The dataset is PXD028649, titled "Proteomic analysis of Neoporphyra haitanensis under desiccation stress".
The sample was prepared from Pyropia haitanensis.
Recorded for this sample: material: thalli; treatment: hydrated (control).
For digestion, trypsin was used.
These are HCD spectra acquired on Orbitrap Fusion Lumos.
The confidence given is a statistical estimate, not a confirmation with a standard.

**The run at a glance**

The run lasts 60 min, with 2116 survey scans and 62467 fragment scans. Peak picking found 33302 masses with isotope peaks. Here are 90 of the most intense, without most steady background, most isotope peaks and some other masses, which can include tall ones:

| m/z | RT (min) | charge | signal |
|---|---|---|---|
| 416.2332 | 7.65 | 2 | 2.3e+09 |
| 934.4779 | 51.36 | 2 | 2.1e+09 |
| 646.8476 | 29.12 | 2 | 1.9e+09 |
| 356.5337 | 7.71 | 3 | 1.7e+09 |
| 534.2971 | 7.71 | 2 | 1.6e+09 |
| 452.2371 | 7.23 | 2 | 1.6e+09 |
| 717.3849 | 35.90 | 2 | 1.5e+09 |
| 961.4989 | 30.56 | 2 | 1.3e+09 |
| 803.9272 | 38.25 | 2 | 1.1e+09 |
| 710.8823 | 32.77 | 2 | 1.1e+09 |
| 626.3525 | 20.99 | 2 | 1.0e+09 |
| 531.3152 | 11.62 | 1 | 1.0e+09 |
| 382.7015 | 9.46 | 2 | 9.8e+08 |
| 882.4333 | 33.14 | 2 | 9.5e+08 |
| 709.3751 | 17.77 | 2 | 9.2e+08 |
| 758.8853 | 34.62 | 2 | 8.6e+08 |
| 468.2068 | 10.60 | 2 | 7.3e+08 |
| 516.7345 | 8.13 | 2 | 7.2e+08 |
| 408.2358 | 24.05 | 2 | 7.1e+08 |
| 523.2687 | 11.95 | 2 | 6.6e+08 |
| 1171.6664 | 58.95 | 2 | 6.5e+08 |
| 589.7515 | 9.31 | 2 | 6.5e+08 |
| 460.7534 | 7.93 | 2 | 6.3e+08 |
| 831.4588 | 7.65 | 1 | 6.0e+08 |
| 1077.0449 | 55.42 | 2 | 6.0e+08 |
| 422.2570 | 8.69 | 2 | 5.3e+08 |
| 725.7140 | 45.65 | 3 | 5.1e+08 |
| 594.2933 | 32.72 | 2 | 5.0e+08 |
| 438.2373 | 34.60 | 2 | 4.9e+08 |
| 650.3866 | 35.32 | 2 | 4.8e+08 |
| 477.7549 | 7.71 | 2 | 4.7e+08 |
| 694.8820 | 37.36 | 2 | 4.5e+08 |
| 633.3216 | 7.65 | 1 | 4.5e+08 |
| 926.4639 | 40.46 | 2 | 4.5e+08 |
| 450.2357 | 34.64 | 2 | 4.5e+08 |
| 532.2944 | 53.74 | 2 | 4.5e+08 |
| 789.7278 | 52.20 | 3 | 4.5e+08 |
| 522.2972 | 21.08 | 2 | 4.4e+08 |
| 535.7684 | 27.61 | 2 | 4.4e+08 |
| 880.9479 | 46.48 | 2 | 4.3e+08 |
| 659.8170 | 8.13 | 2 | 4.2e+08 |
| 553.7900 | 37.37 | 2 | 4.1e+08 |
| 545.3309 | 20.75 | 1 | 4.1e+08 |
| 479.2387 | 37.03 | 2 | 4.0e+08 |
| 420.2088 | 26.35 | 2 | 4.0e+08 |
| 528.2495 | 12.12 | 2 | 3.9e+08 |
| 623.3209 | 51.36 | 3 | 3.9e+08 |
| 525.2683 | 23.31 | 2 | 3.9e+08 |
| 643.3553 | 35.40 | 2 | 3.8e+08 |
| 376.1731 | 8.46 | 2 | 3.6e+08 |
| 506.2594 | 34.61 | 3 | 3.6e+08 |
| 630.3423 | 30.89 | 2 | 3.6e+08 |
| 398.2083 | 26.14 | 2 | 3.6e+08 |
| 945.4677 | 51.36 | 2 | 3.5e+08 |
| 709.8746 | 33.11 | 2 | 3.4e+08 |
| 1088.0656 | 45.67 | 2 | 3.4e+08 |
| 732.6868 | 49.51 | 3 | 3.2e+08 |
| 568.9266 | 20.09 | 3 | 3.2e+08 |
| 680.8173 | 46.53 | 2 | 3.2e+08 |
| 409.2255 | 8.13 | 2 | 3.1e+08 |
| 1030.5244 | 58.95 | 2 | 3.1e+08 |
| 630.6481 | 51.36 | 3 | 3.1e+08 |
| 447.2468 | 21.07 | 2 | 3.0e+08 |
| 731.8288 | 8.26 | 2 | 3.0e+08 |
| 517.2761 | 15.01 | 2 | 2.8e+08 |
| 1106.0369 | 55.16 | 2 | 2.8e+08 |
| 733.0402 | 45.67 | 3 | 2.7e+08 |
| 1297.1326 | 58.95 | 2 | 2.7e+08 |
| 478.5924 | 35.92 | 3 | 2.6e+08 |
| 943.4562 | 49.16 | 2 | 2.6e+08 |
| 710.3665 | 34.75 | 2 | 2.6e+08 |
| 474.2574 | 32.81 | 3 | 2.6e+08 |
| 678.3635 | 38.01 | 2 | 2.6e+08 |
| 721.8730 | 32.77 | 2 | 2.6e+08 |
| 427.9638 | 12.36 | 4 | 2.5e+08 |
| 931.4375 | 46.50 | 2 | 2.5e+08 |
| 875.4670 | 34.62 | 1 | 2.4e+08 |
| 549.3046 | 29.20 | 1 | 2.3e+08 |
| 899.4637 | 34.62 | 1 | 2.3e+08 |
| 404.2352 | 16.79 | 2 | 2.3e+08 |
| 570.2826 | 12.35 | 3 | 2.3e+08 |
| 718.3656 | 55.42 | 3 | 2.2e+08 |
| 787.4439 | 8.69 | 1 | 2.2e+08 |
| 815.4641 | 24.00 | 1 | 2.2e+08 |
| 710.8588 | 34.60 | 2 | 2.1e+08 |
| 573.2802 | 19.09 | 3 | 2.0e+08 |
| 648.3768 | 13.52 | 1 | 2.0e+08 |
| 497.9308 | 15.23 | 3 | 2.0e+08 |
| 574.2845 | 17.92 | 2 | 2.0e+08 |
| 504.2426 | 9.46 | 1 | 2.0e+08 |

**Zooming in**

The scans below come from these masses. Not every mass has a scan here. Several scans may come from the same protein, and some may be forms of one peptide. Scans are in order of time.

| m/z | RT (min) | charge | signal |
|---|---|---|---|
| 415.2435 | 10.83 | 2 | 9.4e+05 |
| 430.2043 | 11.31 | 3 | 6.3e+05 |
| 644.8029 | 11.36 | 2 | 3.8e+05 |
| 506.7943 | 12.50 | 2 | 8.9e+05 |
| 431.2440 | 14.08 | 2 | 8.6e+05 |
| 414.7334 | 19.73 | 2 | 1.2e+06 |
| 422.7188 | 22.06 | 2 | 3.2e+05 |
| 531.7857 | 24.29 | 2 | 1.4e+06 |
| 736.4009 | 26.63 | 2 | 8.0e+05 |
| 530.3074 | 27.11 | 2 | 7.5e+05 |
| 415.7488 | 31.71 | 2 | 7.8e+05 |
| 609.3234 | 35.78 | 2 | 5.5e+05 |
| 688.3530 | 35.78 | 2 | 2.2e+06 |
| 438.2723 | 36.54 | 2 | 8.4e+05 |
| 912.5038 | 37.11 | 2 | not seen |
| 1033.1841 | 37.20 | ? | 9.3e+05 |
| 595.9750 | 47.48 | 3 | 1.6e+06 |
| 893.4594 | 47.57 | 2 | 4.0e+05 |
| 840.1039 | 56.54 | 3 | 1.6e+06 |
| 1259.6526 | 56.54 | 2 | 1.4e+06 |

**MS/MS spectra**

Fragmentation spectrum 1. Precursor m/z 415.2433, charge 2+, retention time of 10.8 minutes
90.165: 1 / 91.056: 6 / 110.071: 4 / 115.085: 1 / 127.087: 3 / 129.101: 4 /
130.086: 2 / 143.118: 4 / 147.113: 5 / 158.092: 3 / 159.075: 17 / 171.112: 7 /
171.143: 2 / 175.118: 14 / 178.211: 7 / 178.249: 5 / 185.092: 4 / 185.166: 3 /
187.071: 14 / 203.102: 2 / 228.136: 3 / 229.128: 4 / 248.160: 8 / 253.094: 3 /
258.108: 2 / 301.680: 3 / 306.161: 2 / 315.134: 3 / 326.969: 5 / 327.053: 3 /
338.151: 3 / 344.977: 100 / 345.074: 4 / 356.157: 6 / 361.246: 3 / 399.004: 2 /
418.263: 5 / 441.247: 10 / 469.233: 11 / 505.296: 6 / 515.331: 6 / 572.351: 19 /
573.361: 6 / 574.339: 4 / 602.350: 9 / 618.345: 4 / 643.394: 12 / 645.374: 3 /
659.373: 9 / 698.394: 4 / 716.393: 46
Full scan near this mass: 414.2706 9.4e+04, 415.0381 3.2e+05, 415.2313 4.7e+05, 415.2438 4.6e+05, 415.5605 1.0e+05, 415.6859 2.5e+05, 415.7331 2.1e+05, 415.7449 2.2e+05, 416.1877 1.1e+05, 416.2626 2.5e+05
Fragment matches: y1 (147.113), y2 (248.160), y3 (361.246), y4 (418.263), y5 (505.296), y6 (602.350), y6(2+) (301.680), y7 (659.373), y8 (716.393), b2 (171.112), b3 (228.136), b6 (469.233), y1-H2O (129.101), y1-NH3 (130.086), y8-H2O (698.394), a2 (143.118), a6 (441.247)
Peptide: IGGPSGITK
Confidence: secure
From: Uncharacterized protein (I4F81_000204, A0ACC3BI88, Pyropia yezoensis)

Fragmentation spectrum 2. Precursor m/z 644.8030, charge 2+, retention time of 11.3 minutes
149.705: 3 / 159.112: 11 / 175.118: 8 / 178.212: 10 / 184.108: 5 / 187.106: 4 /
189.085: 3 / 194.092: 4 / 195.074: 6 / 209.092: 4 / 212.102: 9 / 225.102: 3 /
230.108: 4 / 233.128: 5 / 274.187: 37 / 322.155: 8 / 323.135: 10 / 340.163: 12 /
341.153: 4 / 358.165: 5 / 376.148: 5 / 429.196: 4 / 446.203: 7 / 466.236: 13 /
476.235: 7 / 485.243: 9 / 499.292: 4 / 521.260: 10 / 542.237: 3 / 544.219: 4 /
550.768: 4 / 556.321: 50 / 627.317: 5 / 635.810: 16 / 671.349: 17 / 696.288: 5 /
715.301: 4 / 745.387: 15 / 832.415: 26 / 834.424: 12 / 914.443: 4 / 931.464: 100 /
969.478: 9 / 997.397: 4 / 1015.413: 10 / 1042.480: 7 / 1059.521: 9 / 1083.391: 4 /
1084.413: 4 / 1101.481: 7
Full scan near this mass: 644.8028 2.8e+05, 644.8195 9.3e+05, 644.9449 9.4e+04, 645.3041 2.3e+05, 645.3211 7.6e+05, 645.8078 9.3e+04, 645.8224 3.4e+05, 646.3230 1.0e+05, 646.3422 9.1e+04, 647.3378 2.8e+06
Fragment matches: y1 (175.118), y2 (274.187), y7 (745.387), y8 (832.415), y9 (969.478), y9(2+) (485.243), y10(2+) (550.768), b2 (189.085), b5 (544.219), b10 (1015.413), y6-NH3 (671.349), y9-H2O(2+) (476.235), b10-H2O (997.397)
Peptide: STMHSGELGDVR
Confidence: secure
From: AMP deaminase (AMPD, E3WH53, Pyropia yezoensis)

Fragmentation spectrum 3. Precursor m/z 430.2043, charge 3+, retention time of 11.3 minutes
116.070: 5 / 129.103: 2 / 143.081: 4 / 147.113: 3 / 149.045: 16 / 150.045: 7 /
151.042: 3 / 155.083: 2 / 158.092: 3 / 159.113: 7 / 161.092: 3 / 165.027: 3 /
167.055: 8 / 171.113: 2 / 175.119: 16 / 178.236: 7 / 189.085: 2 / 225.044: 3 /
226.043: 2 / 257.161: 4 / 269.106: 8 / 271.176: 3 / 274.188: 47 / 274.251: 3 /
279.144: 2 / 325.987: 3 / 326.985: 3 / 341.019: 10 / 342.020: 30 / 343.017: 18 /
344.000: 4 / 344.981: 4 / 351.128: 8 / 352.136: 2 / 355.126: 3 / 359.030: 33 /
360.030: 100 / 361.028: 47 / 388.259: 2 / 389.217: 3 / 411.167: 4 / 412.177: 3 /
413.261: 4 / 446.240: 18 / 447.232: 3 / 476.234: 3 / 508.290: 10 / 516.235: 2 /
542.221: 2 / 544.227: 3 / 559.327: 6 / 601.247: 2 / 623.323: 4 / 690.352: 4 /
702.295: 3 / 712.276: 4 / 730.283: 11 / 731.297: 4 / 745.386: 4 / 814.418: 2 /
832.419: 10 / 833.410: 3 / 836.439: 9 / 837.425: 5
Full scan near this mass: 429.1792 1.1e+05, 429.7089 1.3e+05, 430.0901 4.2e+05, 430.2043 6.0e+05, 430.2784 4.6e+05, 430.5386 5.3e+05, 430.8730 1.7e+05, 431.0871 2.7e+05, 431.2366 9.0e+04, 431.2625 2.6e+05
The same neutral mass as scan 2, in a different charge state and at about the same time. The peaks in common include scan 2's b2, b5, y1, y2, y7 and y8.
Fragment matches: y1 (175.119), y2 (274.188), y3 (389.217), y4 (446.240), y5 (559.327), y7 (745.386), y8 (832.419), b2 (189.085), b5 (544.227), b6 (601.247), b7 (730.283), y1-NH3 (158.092), y2-NH3 (257.161), y8-H2O (814.418), y9-H2O(2+) (476.234), b7-H2O (712.276), a2 (161.092), a7 (702.295), int. HSGE (411.167)
Peptide: STMHSGELGDVR
Confidence: secure
From: AMP deaminase (AMPD, E3WH53, Pyropia yezoensis)

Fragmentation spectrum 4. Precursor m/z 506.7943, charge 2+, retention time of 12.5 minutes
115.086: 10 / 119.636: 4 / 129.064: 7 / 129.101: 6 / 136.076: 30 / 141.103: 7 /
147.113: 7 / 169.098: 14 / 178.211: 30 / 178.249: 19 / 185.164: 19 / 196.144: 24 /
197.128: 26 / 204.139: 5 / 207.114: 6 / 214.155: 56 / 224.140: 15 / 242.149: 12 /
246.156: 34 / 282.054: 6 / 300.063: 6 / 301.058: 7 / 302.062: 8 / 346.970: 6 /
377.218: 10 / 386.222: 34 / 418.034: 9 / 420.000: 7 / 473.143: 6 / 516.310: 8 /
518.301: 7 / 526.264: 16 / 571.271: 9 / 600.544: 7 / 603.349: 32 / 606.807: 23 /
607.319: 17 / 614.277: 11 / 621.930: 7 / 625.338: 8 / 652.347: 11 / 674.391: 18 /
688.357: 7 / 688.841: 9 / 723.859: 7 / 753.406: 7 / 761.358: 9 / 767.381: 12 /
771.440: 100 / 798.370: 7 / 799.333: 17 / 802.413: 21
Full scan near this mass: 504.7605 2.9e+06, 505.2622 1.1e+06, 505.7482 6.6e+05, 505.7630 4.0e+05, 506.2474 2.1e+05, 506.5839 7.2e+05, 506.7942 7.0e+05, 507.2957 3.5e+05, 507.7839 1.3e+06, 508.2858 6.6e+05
Fragment matches: y1 (147.113), y5 (516.310), y6 (603.349), y7 (674.391), y8 (771.440), y8(2+) (386.222), b2 (242.149), y1-H2O (129.101), y8-H2O(2+) (377.218), b2-H2O (224.140), a2 (214.155), int. PASAAQ (526.264)
Peptide: QLPASAAQVK
Confidence: probable
From: Uncharacterized protein (I4F81_000204, A0ACC3BI88, Pyropia yezoensis)

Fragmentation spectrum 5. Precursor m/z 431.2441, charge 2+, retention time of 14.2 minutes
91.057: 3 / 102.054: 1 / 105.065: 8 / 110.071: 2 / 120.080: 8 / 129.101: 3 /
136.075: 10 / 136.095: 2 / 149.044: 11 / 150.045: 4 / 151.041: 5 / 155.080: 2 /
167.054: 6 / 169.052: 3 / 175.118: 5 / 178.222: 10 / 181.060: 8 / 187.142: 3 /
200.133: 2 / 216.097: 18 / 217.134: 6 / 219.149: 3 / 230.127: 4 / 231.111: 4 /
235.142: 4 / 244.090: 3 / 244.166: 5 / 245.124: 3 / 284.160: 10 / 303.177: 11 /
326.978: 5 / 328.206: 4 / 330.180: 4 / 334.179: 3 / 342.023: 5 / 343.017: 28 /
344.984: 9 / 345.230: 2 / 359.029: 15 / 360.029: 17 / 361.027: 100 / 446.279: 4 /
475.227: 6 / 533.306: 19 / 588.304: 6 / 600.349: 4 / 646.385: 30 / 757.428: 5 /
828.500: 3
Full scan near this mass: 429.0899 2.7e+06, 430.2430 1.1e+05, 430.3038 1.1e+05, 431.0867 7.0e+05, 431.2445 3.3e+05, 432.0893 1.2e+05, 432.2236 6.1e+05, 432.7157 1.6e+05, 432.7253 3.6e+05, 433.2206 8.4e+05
Fragment matches: y1 (175.118), y3 (345.230), y4 (446.279), y5 (533.306), y6 (646.385), b2 (216.097), y7-NH3 (757.428)
Peptide: SQLSTLGR
Confidence: probable
From: Uncharacterized protein (I4F81_000204, A0ACC3BI88, Pyropia yezoensis)

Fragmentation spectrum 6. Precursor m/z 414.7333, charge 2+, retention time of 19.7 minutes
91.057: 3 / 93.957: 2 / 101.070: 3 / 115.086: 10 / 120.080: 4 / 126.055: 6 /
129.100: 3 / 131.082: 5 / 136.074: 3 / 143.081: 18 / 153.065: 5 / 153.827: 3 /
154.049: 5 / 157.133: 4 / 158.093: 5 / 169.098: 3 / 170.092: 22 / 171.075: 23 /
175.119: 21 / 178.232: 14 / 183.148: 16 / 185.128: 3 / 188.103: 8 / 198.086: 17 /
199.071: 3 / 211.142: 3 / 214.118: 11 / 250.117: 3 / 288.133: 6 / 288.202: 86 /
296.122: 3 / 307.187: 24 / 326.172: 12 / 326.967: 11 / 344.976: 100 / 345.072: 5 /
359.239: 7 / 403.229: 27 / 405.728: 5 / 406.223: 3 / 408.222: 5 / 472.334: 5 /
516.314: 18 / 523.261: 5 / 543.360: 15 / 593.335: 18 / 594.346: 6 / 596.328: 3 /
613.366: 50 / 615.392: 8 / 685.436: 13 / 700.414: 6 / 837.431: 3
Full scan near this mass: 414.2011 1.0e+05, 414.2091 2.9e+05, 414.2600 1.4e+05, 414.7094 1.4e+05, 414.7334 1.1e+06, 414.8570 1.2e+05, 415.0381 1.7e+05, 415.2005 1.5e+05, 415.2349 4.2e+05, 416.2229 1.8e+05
Fragment matches: y1 (175.119), y2 (288.202), y3 (403.229), y4 (516.314), y5 (613.366), y5(2+) (307.187), y1-NH3 (158.093), b2-H2O (198.086), b2-NH3 (199.071), b3-NH3 (296.122), b4-H2O (408.222), a1 (101.070), a2 (188.103), prec-H2O(2+) (405.728), prec-NH3(2+) (406.223), int. PI-CO (183.148), int. PI (211.142), int. PID (326.172)
Peptide: QSPIDLR
Confidence: secure
From: Uncharacterized protein (I4F81_000204, A0ACC3BI88, Pyropia yezoensis)

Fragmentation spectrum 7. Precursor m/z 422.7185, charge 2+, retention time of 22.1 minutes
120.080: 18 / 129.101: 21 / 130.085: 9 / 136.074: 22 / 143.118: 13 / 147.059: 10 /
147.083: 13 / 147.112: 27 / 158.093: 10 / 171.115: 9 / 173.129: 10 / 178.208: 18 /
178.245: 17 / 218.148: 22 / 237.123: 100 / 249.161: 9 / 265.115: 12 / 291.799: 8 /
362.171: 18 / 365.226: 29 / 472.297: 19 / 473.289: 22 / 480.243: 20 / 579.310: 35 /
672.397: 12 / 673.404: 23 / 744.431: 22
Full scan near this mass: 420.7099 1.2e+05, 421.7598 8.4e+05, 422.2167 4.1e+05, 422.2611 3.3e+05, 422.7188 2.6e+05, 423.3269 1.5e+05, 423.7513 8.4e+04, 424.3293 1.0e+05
Fragment matches: y1 (147.112), y2 (218.148), y4 (480.243), y5 (579.310), b2 (265.115), y1-H2O (129.101), y1-NH3 (130.085), a2 (237.123), int. VDF (362.171), immonium F (120.080), immonium Y (136.074)
Peptide: TYVDFAK picked at isotope +1
Confidence: secure
From: AMP deaminase (AMPD, E3WH53, Pyropia yezoensis)

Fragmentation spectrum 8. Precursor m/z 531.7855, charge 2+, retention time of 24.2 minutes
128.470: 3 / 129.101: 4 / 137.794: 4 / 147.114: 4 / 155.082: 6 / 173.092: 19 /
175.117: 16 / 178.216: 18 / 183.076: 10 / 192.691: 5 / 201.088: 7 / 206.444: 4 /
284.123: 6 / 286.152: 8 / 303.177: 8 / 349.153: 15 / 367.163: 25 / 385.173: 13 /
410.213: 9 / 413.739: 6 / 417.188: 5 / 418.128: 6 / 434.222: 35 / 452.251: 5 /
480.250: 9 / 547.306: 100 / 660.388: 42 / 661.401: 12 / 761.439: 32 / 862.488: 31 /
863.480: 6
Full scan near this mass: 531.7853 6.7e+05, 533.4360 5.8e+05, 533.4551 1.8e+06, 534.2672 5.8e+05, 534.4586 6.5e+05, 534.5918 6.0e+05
Fragment matches: y1 (175.117), y2 (303.177), y3 (434.222), y4 (547.306), y5 (660.388), y6 (761.439), y7 (862.488), b2 (201.088), y2-NH3 (286.152), y3-NH3 (417.188), b2-H2O (183.076), b3-H2O (284.123), b4-H2O (385.173), a2 (173.092)
Peptide: EATTILMQR
Confidence: secure
From: Uncharacterized protein (I4F81_002463, A0ACC3BQ52, Pyropia yezoensis)

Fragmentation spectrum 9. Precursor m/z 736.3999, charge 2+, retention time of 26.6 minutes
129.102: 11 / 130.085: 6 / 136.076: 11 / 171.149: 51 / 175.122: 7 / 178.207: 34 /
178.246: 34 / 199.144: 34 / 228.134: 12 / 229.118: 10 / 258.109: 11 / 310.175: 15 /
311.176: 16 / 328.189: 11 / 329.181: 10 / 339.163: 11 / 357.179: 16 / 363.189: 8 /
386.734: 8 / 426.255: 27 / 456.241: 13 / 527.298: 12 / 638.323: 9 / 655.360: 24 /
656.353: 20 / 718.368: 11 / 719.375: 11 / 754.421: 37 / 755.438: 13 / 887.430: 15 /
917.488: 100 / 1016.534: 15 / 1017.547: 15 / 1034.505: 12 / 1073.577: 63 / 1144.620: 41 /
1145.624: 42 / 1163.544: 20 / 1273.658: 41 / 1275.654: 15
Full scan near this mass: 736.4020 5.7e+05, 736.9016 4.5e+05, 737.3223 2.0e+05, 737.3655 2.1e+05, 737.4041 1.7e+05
Fragment matches: y1 (175.122), y5 (527.298), y6 (655.360), y7 (754.421), y8 (917.488), y9 (1016.534), y10 (1073.577), y11 (1144.620), y12 (1273.658), b2 (199.144), b3 (328.189), b5 (456.241), b7 (718.368), y6-NH3 (638.323), b3-H2O (310.175), a2 (171.149), int. VQ (228.134), int. VE (229.118), int. EAG (258.109), int. VQT (329.181), int. VEAG (357.179), immonium Y (136.076), y11 13C (1145.624)
Peptide: VVEAGVYVQTPGPR
Confidence: secure
From: Uncharacterized protein (I4F81_010875, A0ACC3CF38, Pyropia yezoensis)

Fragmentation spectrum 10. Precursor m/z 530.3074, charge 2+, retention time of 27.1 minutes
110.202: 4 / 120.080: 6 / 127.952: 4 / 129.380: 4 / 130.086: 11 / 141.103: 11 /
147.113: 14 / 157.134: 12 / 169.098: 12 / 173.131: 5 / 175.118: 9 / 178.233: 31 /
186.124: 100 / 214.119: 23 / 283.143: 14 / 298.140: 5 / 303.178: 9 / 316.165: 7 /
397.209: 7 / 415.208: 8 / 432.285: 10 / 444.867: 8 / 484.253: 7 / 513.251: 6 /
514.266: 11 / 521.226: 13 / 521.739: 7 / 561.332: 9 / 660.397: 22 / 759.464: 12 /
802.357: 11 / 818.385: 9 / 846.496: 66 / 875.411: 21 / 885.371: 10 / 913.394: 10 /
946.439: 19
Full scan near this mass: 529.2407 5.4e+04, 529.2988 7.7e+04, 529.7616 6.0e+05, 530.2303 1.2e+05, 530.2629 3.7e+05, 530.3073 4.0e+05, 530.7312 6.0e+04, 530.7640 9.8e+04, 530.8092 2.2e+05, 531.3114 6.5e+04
Fragment matches: y1 (147.113), y4 (432.285), y5 (561.332), y6 (660.397), y7 (759.464), y8 (846.496), b2 (214.119), y1-NH3 (130.086), b3-H2O (283.143), a2 (186.124)
Peptide: NVSVVESVVK
Confidence: secure
From: Uncharacterized protein (I4F81_010875, A0ACC3CF38, Pyropia yezoensis)

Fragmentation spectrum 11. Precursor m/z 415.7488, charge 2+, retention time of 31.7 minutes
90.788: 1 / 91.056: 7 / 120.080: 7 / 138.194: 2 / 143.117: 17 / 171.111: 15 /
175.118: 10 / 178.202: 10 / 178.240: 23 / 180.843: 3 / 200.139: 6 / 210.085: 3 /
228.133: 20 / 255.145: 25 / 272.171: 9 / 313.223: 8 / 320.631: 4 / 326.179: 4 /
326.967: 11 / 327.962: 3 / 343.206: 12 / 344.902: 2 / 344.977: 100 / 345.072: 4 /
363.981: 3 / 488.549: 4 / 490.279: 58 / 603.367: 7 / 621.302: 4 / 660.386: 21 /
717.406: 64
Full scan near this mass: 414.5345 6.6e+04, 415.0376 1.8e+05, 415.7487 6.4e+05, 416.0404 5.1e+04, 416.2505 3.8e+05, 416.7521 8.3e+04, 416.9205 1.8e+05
Fragment matches: y1 (175.118), y2 (272.171), y3 (343.206), y4 (490.279), y5 (603.367), y6 (660.386), y7 (717.406), b2 (171.111), b3 (228.133), y2-NH3 (255.145), y3-NH3 (326.179), a2 (143.117), a3 (200.139), immonium F (120.080)
Peptide: LGGIFAPR
Confidence: secure
From: Uncharacterized protein (I4F81_002463, A0ACC3BQ52, Pyropia yezoensis)

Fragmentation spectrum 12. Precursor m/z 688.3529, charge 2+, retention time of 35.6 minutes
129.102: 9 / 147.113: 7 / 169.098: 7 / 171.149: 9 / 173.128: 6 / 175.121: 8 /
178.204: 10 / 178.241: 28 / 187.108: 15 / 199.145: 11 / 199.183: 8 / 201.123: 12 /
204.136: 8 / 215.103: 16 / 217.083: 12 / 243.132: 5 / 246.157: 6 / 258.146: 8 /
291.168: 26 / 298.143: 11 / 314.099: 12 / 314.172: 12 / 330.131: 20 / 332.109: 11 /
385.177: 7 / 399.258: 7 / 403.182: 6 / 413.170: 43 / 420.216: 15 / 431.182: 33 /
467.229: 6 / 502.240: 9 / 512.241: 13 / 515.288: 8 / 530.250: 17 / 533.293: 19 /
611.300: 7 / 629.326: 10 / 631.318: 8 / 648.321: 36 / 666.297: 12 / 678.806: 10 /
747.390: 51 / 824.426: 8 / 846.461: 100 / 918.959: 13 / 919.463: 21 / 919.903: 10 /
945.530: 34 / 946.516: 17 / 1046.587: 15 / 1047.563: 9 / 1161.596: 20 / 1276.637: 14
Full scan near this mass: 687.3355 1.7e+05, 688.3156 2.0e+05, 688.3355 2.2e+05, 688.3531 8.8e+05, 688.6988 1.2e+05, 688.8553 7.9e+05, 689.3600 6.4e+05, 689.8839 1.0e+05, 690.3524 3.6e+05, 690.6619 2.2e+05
Fragment matches: y1 (147.113), y2 (204.136), y3 (291.168), y4 (420.216), y5 (533.293), y6 (648.321), y7 (747.390), y8 (846.461), y9 (945.530), y10 (1046.587), y11 (1161.596), y12 (1276.637), b2 (215.103), b3 (330.131), b4 (431.182), b5 (530.250), b6 (629.326), y1-H2O (129.102), y4-NH3 (403.182), y5-H2O (515.288), b4-H2O (413.170), b5-H2O (512.241), b6-H2O (611.300), a2 (187.108), int. VV-CO (171.149), int. TV-CO (173.128), int. VV (199.145), int. TV (201.123), int. DT (217.083), int. DDT-H2O (314.099), int. VVD (314.172), int. DDT (332.109)
Peptide: VDDTVVVDIESGK
Confidence: secure
From: Uncharacterized protein (I4F81_002463, A0ACC3BQ52, Pyropia yezoensis)

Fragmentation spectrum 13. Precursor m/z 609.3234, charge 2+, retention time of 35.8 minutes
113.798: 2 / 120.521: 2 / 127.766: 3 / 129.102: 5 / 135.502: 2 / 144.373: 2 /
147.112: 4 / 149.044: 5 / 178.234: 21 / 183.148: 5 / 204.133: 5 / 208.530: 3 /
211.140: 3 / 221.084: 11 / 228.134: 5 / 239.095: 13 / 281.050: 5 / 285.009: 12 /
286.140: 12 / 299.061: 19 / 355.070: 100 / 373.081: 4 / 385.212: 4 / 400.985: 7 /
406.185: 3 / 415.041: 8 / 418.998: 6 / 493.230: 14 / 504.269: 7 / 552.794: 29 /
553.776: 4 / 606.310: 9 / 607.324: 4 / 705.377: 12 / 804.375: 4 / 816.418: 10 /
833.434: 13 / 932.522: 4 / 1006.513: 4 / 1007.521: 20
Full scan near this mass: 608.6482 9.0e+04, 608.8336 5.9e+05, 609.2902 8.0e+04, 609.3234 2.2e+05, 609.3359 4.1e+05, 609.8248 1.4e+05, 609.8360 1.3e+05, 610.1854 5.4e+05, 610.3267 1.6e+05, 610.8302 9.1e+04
Fragment matches: y1 (147.112), y4 (406.185), y5 (493.230), y6 (606.310), y7 (705.377), y8 (833.434), y9 (932.522), b3 (286.140), b4 (385.212), y1-H2O (129.102), y8-NH3 (816.418)
Peptide: GDLVQVISGSDK
Confidence: secure
From: Large ribosomal subunit protein uL24c (rpl24, M9PS09, Pyropia haitanensis)

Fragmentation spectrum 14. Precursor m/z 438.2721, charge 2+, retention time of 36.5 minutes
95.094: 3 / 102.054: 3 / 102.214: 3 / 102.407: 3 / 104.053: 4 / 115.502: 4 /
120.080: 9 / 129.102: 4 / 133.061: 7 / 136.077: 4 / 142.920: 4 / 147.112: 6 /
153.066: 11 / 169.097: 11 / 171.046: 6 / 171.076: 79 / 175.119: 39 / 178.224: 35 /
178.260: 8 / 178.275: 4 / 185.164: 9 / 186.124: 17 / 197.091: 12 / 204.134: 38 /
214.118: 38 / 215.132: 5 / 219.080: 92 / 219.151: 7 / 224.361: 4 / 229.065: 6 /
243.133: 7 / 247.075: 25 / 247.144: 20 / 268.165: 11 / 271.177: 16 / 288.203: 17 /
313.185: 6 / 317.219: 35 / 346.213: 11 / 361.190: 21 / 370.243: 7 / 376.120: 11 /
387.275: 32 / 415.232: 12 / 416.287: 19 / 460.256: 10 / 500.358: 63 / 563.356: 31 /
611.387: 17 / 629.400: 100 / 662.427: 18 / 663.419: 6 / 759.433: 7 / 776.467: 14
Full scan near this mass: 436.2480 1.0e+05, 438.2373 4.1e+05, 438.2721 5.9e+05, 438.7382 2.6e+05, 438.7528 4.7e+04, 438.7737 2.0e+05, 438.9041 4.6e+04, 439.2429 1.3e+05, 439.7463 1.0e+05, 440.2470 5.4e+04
Fragment matches: y1 (147.112), y2 (204.134), y3 (317.219), y4 (416.287), y5 (563.356), y6 (662.427), y7 (776.467), b2 (214.118), b3 (313.185), b4 (460.256), y1-H2O (129.102), y7-NH3 (759.433), b2-NH3 (197.091), a2 (186.124), int. VFV (346.213), int. NVF (361.190), immonium F (120.080)
Peptide: VNVFVIGK
Confidence: secure
From: Uncharacterized protein (I4F81_002463, A0ACC3BQ52, Pyropia yezoensis)
Likely interfering peptide: DMEIVLR (2+, m/z 438.24): y1 (175.119), b2 (247.075), y2 (288.203), b3 (376.120), y3 (387.275), y4 (500.358), y5 (629.400)

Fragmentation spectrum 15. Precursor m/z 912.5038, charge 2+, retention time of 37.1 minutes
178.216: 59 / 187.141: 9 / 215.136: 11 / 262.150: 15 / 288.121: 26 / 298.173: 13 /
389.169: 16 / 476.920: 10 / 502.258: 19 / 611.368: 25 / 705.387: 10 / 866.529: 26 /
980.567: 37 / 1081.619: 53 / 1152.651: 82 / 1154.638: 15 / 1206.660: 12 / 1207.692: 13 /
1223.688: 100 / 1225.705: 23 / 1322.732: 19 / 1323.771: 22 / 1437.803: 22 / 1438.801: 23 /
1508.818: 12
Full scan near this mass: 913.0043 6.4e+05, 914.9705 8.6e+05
Fragment matches: no assignments
Peptide: no peptide assigned

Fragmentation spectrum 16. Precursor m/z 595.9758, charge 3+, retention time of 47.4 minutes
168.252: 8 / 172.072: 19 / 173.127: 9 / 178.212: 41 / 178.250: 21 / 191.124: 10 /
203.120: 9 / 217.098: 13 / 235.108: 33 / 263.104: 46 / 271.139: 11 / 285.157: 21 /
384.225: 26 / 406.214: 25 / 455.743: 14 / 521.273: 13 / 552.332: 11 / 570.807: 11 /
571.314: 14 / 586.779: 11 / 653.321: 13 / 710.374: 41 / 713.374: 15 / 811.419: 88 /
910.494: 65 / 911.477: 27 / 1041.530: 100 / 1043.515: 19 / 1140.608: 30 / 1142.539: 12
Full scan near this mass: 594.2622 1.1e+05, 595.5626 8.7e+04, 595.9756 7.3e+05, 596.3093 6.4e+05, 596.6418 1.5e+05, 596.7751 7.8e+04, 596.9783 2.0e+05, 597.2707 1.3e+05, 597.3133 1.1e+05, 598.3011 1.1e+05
Fragment matches: y7 (710.374), y8 (811.419), y8(2+) (406.214), y9 (910.494), y9(2+) (455.743), y10 (1041.530), y10(2+) (521.273), y11 (1140.608), y11(2+) (570.807), b2 (263.104), a2 (235.108), int. GN (172.072), int. VGN (271.139), int. GNL (285.157), int. VGNL (384.225)
Peptide: FDVGNLVMVTGGHNIGR
Confidence: probable
From: Uncharacterized protein (I4F81_002463, A0ACC3BQ52, Pyropia yezoensis)

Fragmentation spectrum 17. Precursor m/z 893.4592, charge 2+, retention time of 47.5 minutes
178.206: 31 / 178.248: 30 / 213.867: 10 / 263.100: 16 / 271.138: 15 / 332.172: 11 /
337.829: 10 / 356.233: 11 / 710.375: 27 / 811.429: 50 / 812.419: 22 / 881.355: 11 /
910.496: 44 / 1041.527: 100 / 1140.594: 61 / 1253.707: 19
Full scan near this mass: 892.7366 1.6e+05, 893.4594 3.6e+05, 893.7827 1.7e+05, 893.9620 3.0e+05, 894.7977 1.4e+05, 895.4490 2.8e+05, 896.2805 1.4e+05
The same neutral mass as scan 16, at another charge and at about the same time. Shared peaks include that scan's b2, y7, y8, y9, y10 and y11.
Fragment matches: y7 (710.375), y8 (811.429), y9 (910.496), y10 (1041.527), y11 (1140.594), b2 (263.100)
Peptide: FDVGNLVMVTGGHNIGR
Confidence: probable
From: Uncharacterized protein (I4F81_002463, A0ACC3BQ52, Pyropia yezoensis)

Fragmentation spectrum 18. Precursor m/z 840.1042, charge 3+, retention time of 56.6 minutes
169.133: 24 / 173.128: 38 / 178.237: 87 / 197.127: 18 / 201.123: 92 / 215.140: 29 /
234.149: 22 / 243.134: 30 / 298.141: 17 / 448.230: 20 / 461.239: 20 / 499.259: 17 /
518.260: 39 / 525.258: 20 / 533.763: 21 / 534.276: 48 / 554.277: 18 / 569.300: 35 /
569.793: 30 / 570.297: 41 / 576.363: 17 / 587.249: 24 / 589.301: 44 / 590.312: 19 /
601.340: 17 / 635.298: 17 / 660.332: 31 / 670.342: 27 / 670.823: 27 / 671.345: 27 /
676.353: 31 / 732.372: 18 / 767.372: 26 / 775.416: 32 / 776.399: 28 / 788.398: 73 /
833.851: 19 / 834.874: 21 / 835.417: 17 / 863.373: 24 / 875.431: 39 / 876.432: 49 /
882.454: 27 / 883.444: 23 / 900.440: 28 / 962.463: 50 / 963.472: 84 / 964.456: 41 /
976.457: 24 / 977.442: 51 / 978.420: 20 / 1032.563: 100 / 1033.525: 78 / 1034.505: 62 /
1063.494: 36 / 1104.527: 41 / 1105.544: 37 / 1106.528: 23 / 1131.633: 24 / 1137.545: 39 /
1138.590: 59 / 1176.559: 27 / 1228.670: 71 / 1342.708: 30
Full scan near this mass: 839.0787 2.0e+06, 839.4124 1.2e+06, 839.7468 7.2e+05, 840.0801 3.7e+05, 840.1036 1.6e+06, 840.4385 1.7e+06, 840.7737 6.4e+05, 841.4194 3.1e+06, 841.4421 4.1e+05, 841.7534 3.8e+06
Fragment matches: y2 (234.149), y6 (676.353), y7 (775.416), y10 (1032.563), y11 (1131.633), y12 (1228.670), y13 (1342.708), b2 (201.123), b9 (900.440), b10 (1063.494), b11 (1176.559), a2 (173.128)
Peptide: TVLPTSGDEYINPVGSLVDVDISK
Confidence: probable
From: Uncharacterized protein (I4F81_000204, A0ACC3BI88, Pyropia yezoensis)

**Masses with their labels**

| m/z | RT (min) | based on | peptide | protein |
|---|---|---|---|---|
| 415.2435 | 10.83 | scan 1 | IGGPSGITK | Uncharacterized protein (A0ACC3BI88) |
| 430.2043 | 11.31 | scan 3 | STMHSGELGDVR | AMPD |
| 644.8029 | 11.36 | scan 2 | STMHSGELGDVR | AMPD |
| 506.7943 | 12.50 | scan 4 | QLPASAAQVK | Uncharacterized protein (A0ACC3BI88) |
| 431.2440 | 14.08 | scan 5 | SQLSTLGR | Uncharacterized protein (A0ACC3BI88) |
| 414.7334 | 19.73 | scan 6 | QSPIDLR | Uncharacterized protein (A0ACC3BI88) |
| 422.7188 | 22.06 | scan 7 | TYVDFAK picked at isotope +1 | AMPD |
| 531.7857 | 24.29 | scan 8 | EATTILMQR | Uncharacterized protein (A0ACC3BQ52) |
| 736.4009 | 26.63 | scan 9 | VVEAGVYVQTPGPR | Uncharacterized protein (A0ACC3CF38) |
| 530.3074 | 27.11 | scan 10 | NVSVVESVVK | Uncharacterized protein (A0ACC3CF38) |
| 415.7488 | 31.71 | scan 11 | LGGIFAPR | Uncharacterized protein (A0ACC3BQ52) |
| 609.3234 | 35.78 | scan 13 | GDLVQVISGSDK | rpl24 |
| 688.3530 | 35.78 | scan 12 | VDDTVVVDIESGK | Uncharacterized protein (A0ACC3BQ52) |
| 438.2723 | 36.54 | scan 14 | VNVFVIGK | Uncharacterized protein (A0ACC3BQ52) |
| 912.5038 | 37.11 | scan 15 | no label | - |
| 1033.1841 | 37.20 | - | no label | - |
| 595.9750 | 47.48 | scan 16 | FDVGNLVMVTGGHNIGR | Uncharacterized protein (A0ACC3BQ52) |
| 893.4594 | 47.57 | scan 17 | FDVGNLVMVTGGHNIGR | Uncharacterized protein (A0ACC3BQ52) |
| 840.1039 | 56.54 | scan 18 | TVLPTSGDEYINPVGSLVDVDISK | Uncharacterized protein (A0ACC3BI88) |
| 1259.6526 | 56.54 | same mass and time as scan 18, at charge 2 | TVLPTSGDEYINPVGSLVDVDISK | Uncharacterized protein (A0ACC3BI88) |

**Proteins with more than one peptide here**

- Scans 1, 4, 5, 6 and 18: 5 peptides of Uncharacterized protein (I4F81_000204, A0ACC3BI88, Pyropia yezoensis). These scans cover residues 473-479, 717-726, 902-910, 937-944 and 1005-1028 of its 1610 residues.
- Scans 2, 3 and 7: 2 peptides of AMP deaminase (AMPD, E3WH53, Pyropia yezoensis). These scans cover residues 249-255 and 372-383 of its 522 residues.
- Scans 8, 11, 12, 14, 16 and 17: 5 peptides of Uncharacterized protein (I4F81_002463, A0ACC3BQ52, Pyropia yezoensis). These scans cover residues 23-30, 60-68, 156-168, 175-191 and 223-230 of its 261 residues.
- Scans 9 and 10: 2 peptides of Uncharacterized protein (I4F81_010875, A0ACC3CF38, Pyropia yezoensis). These scans cover residues 349-362 and 434-443 of its 459 residues.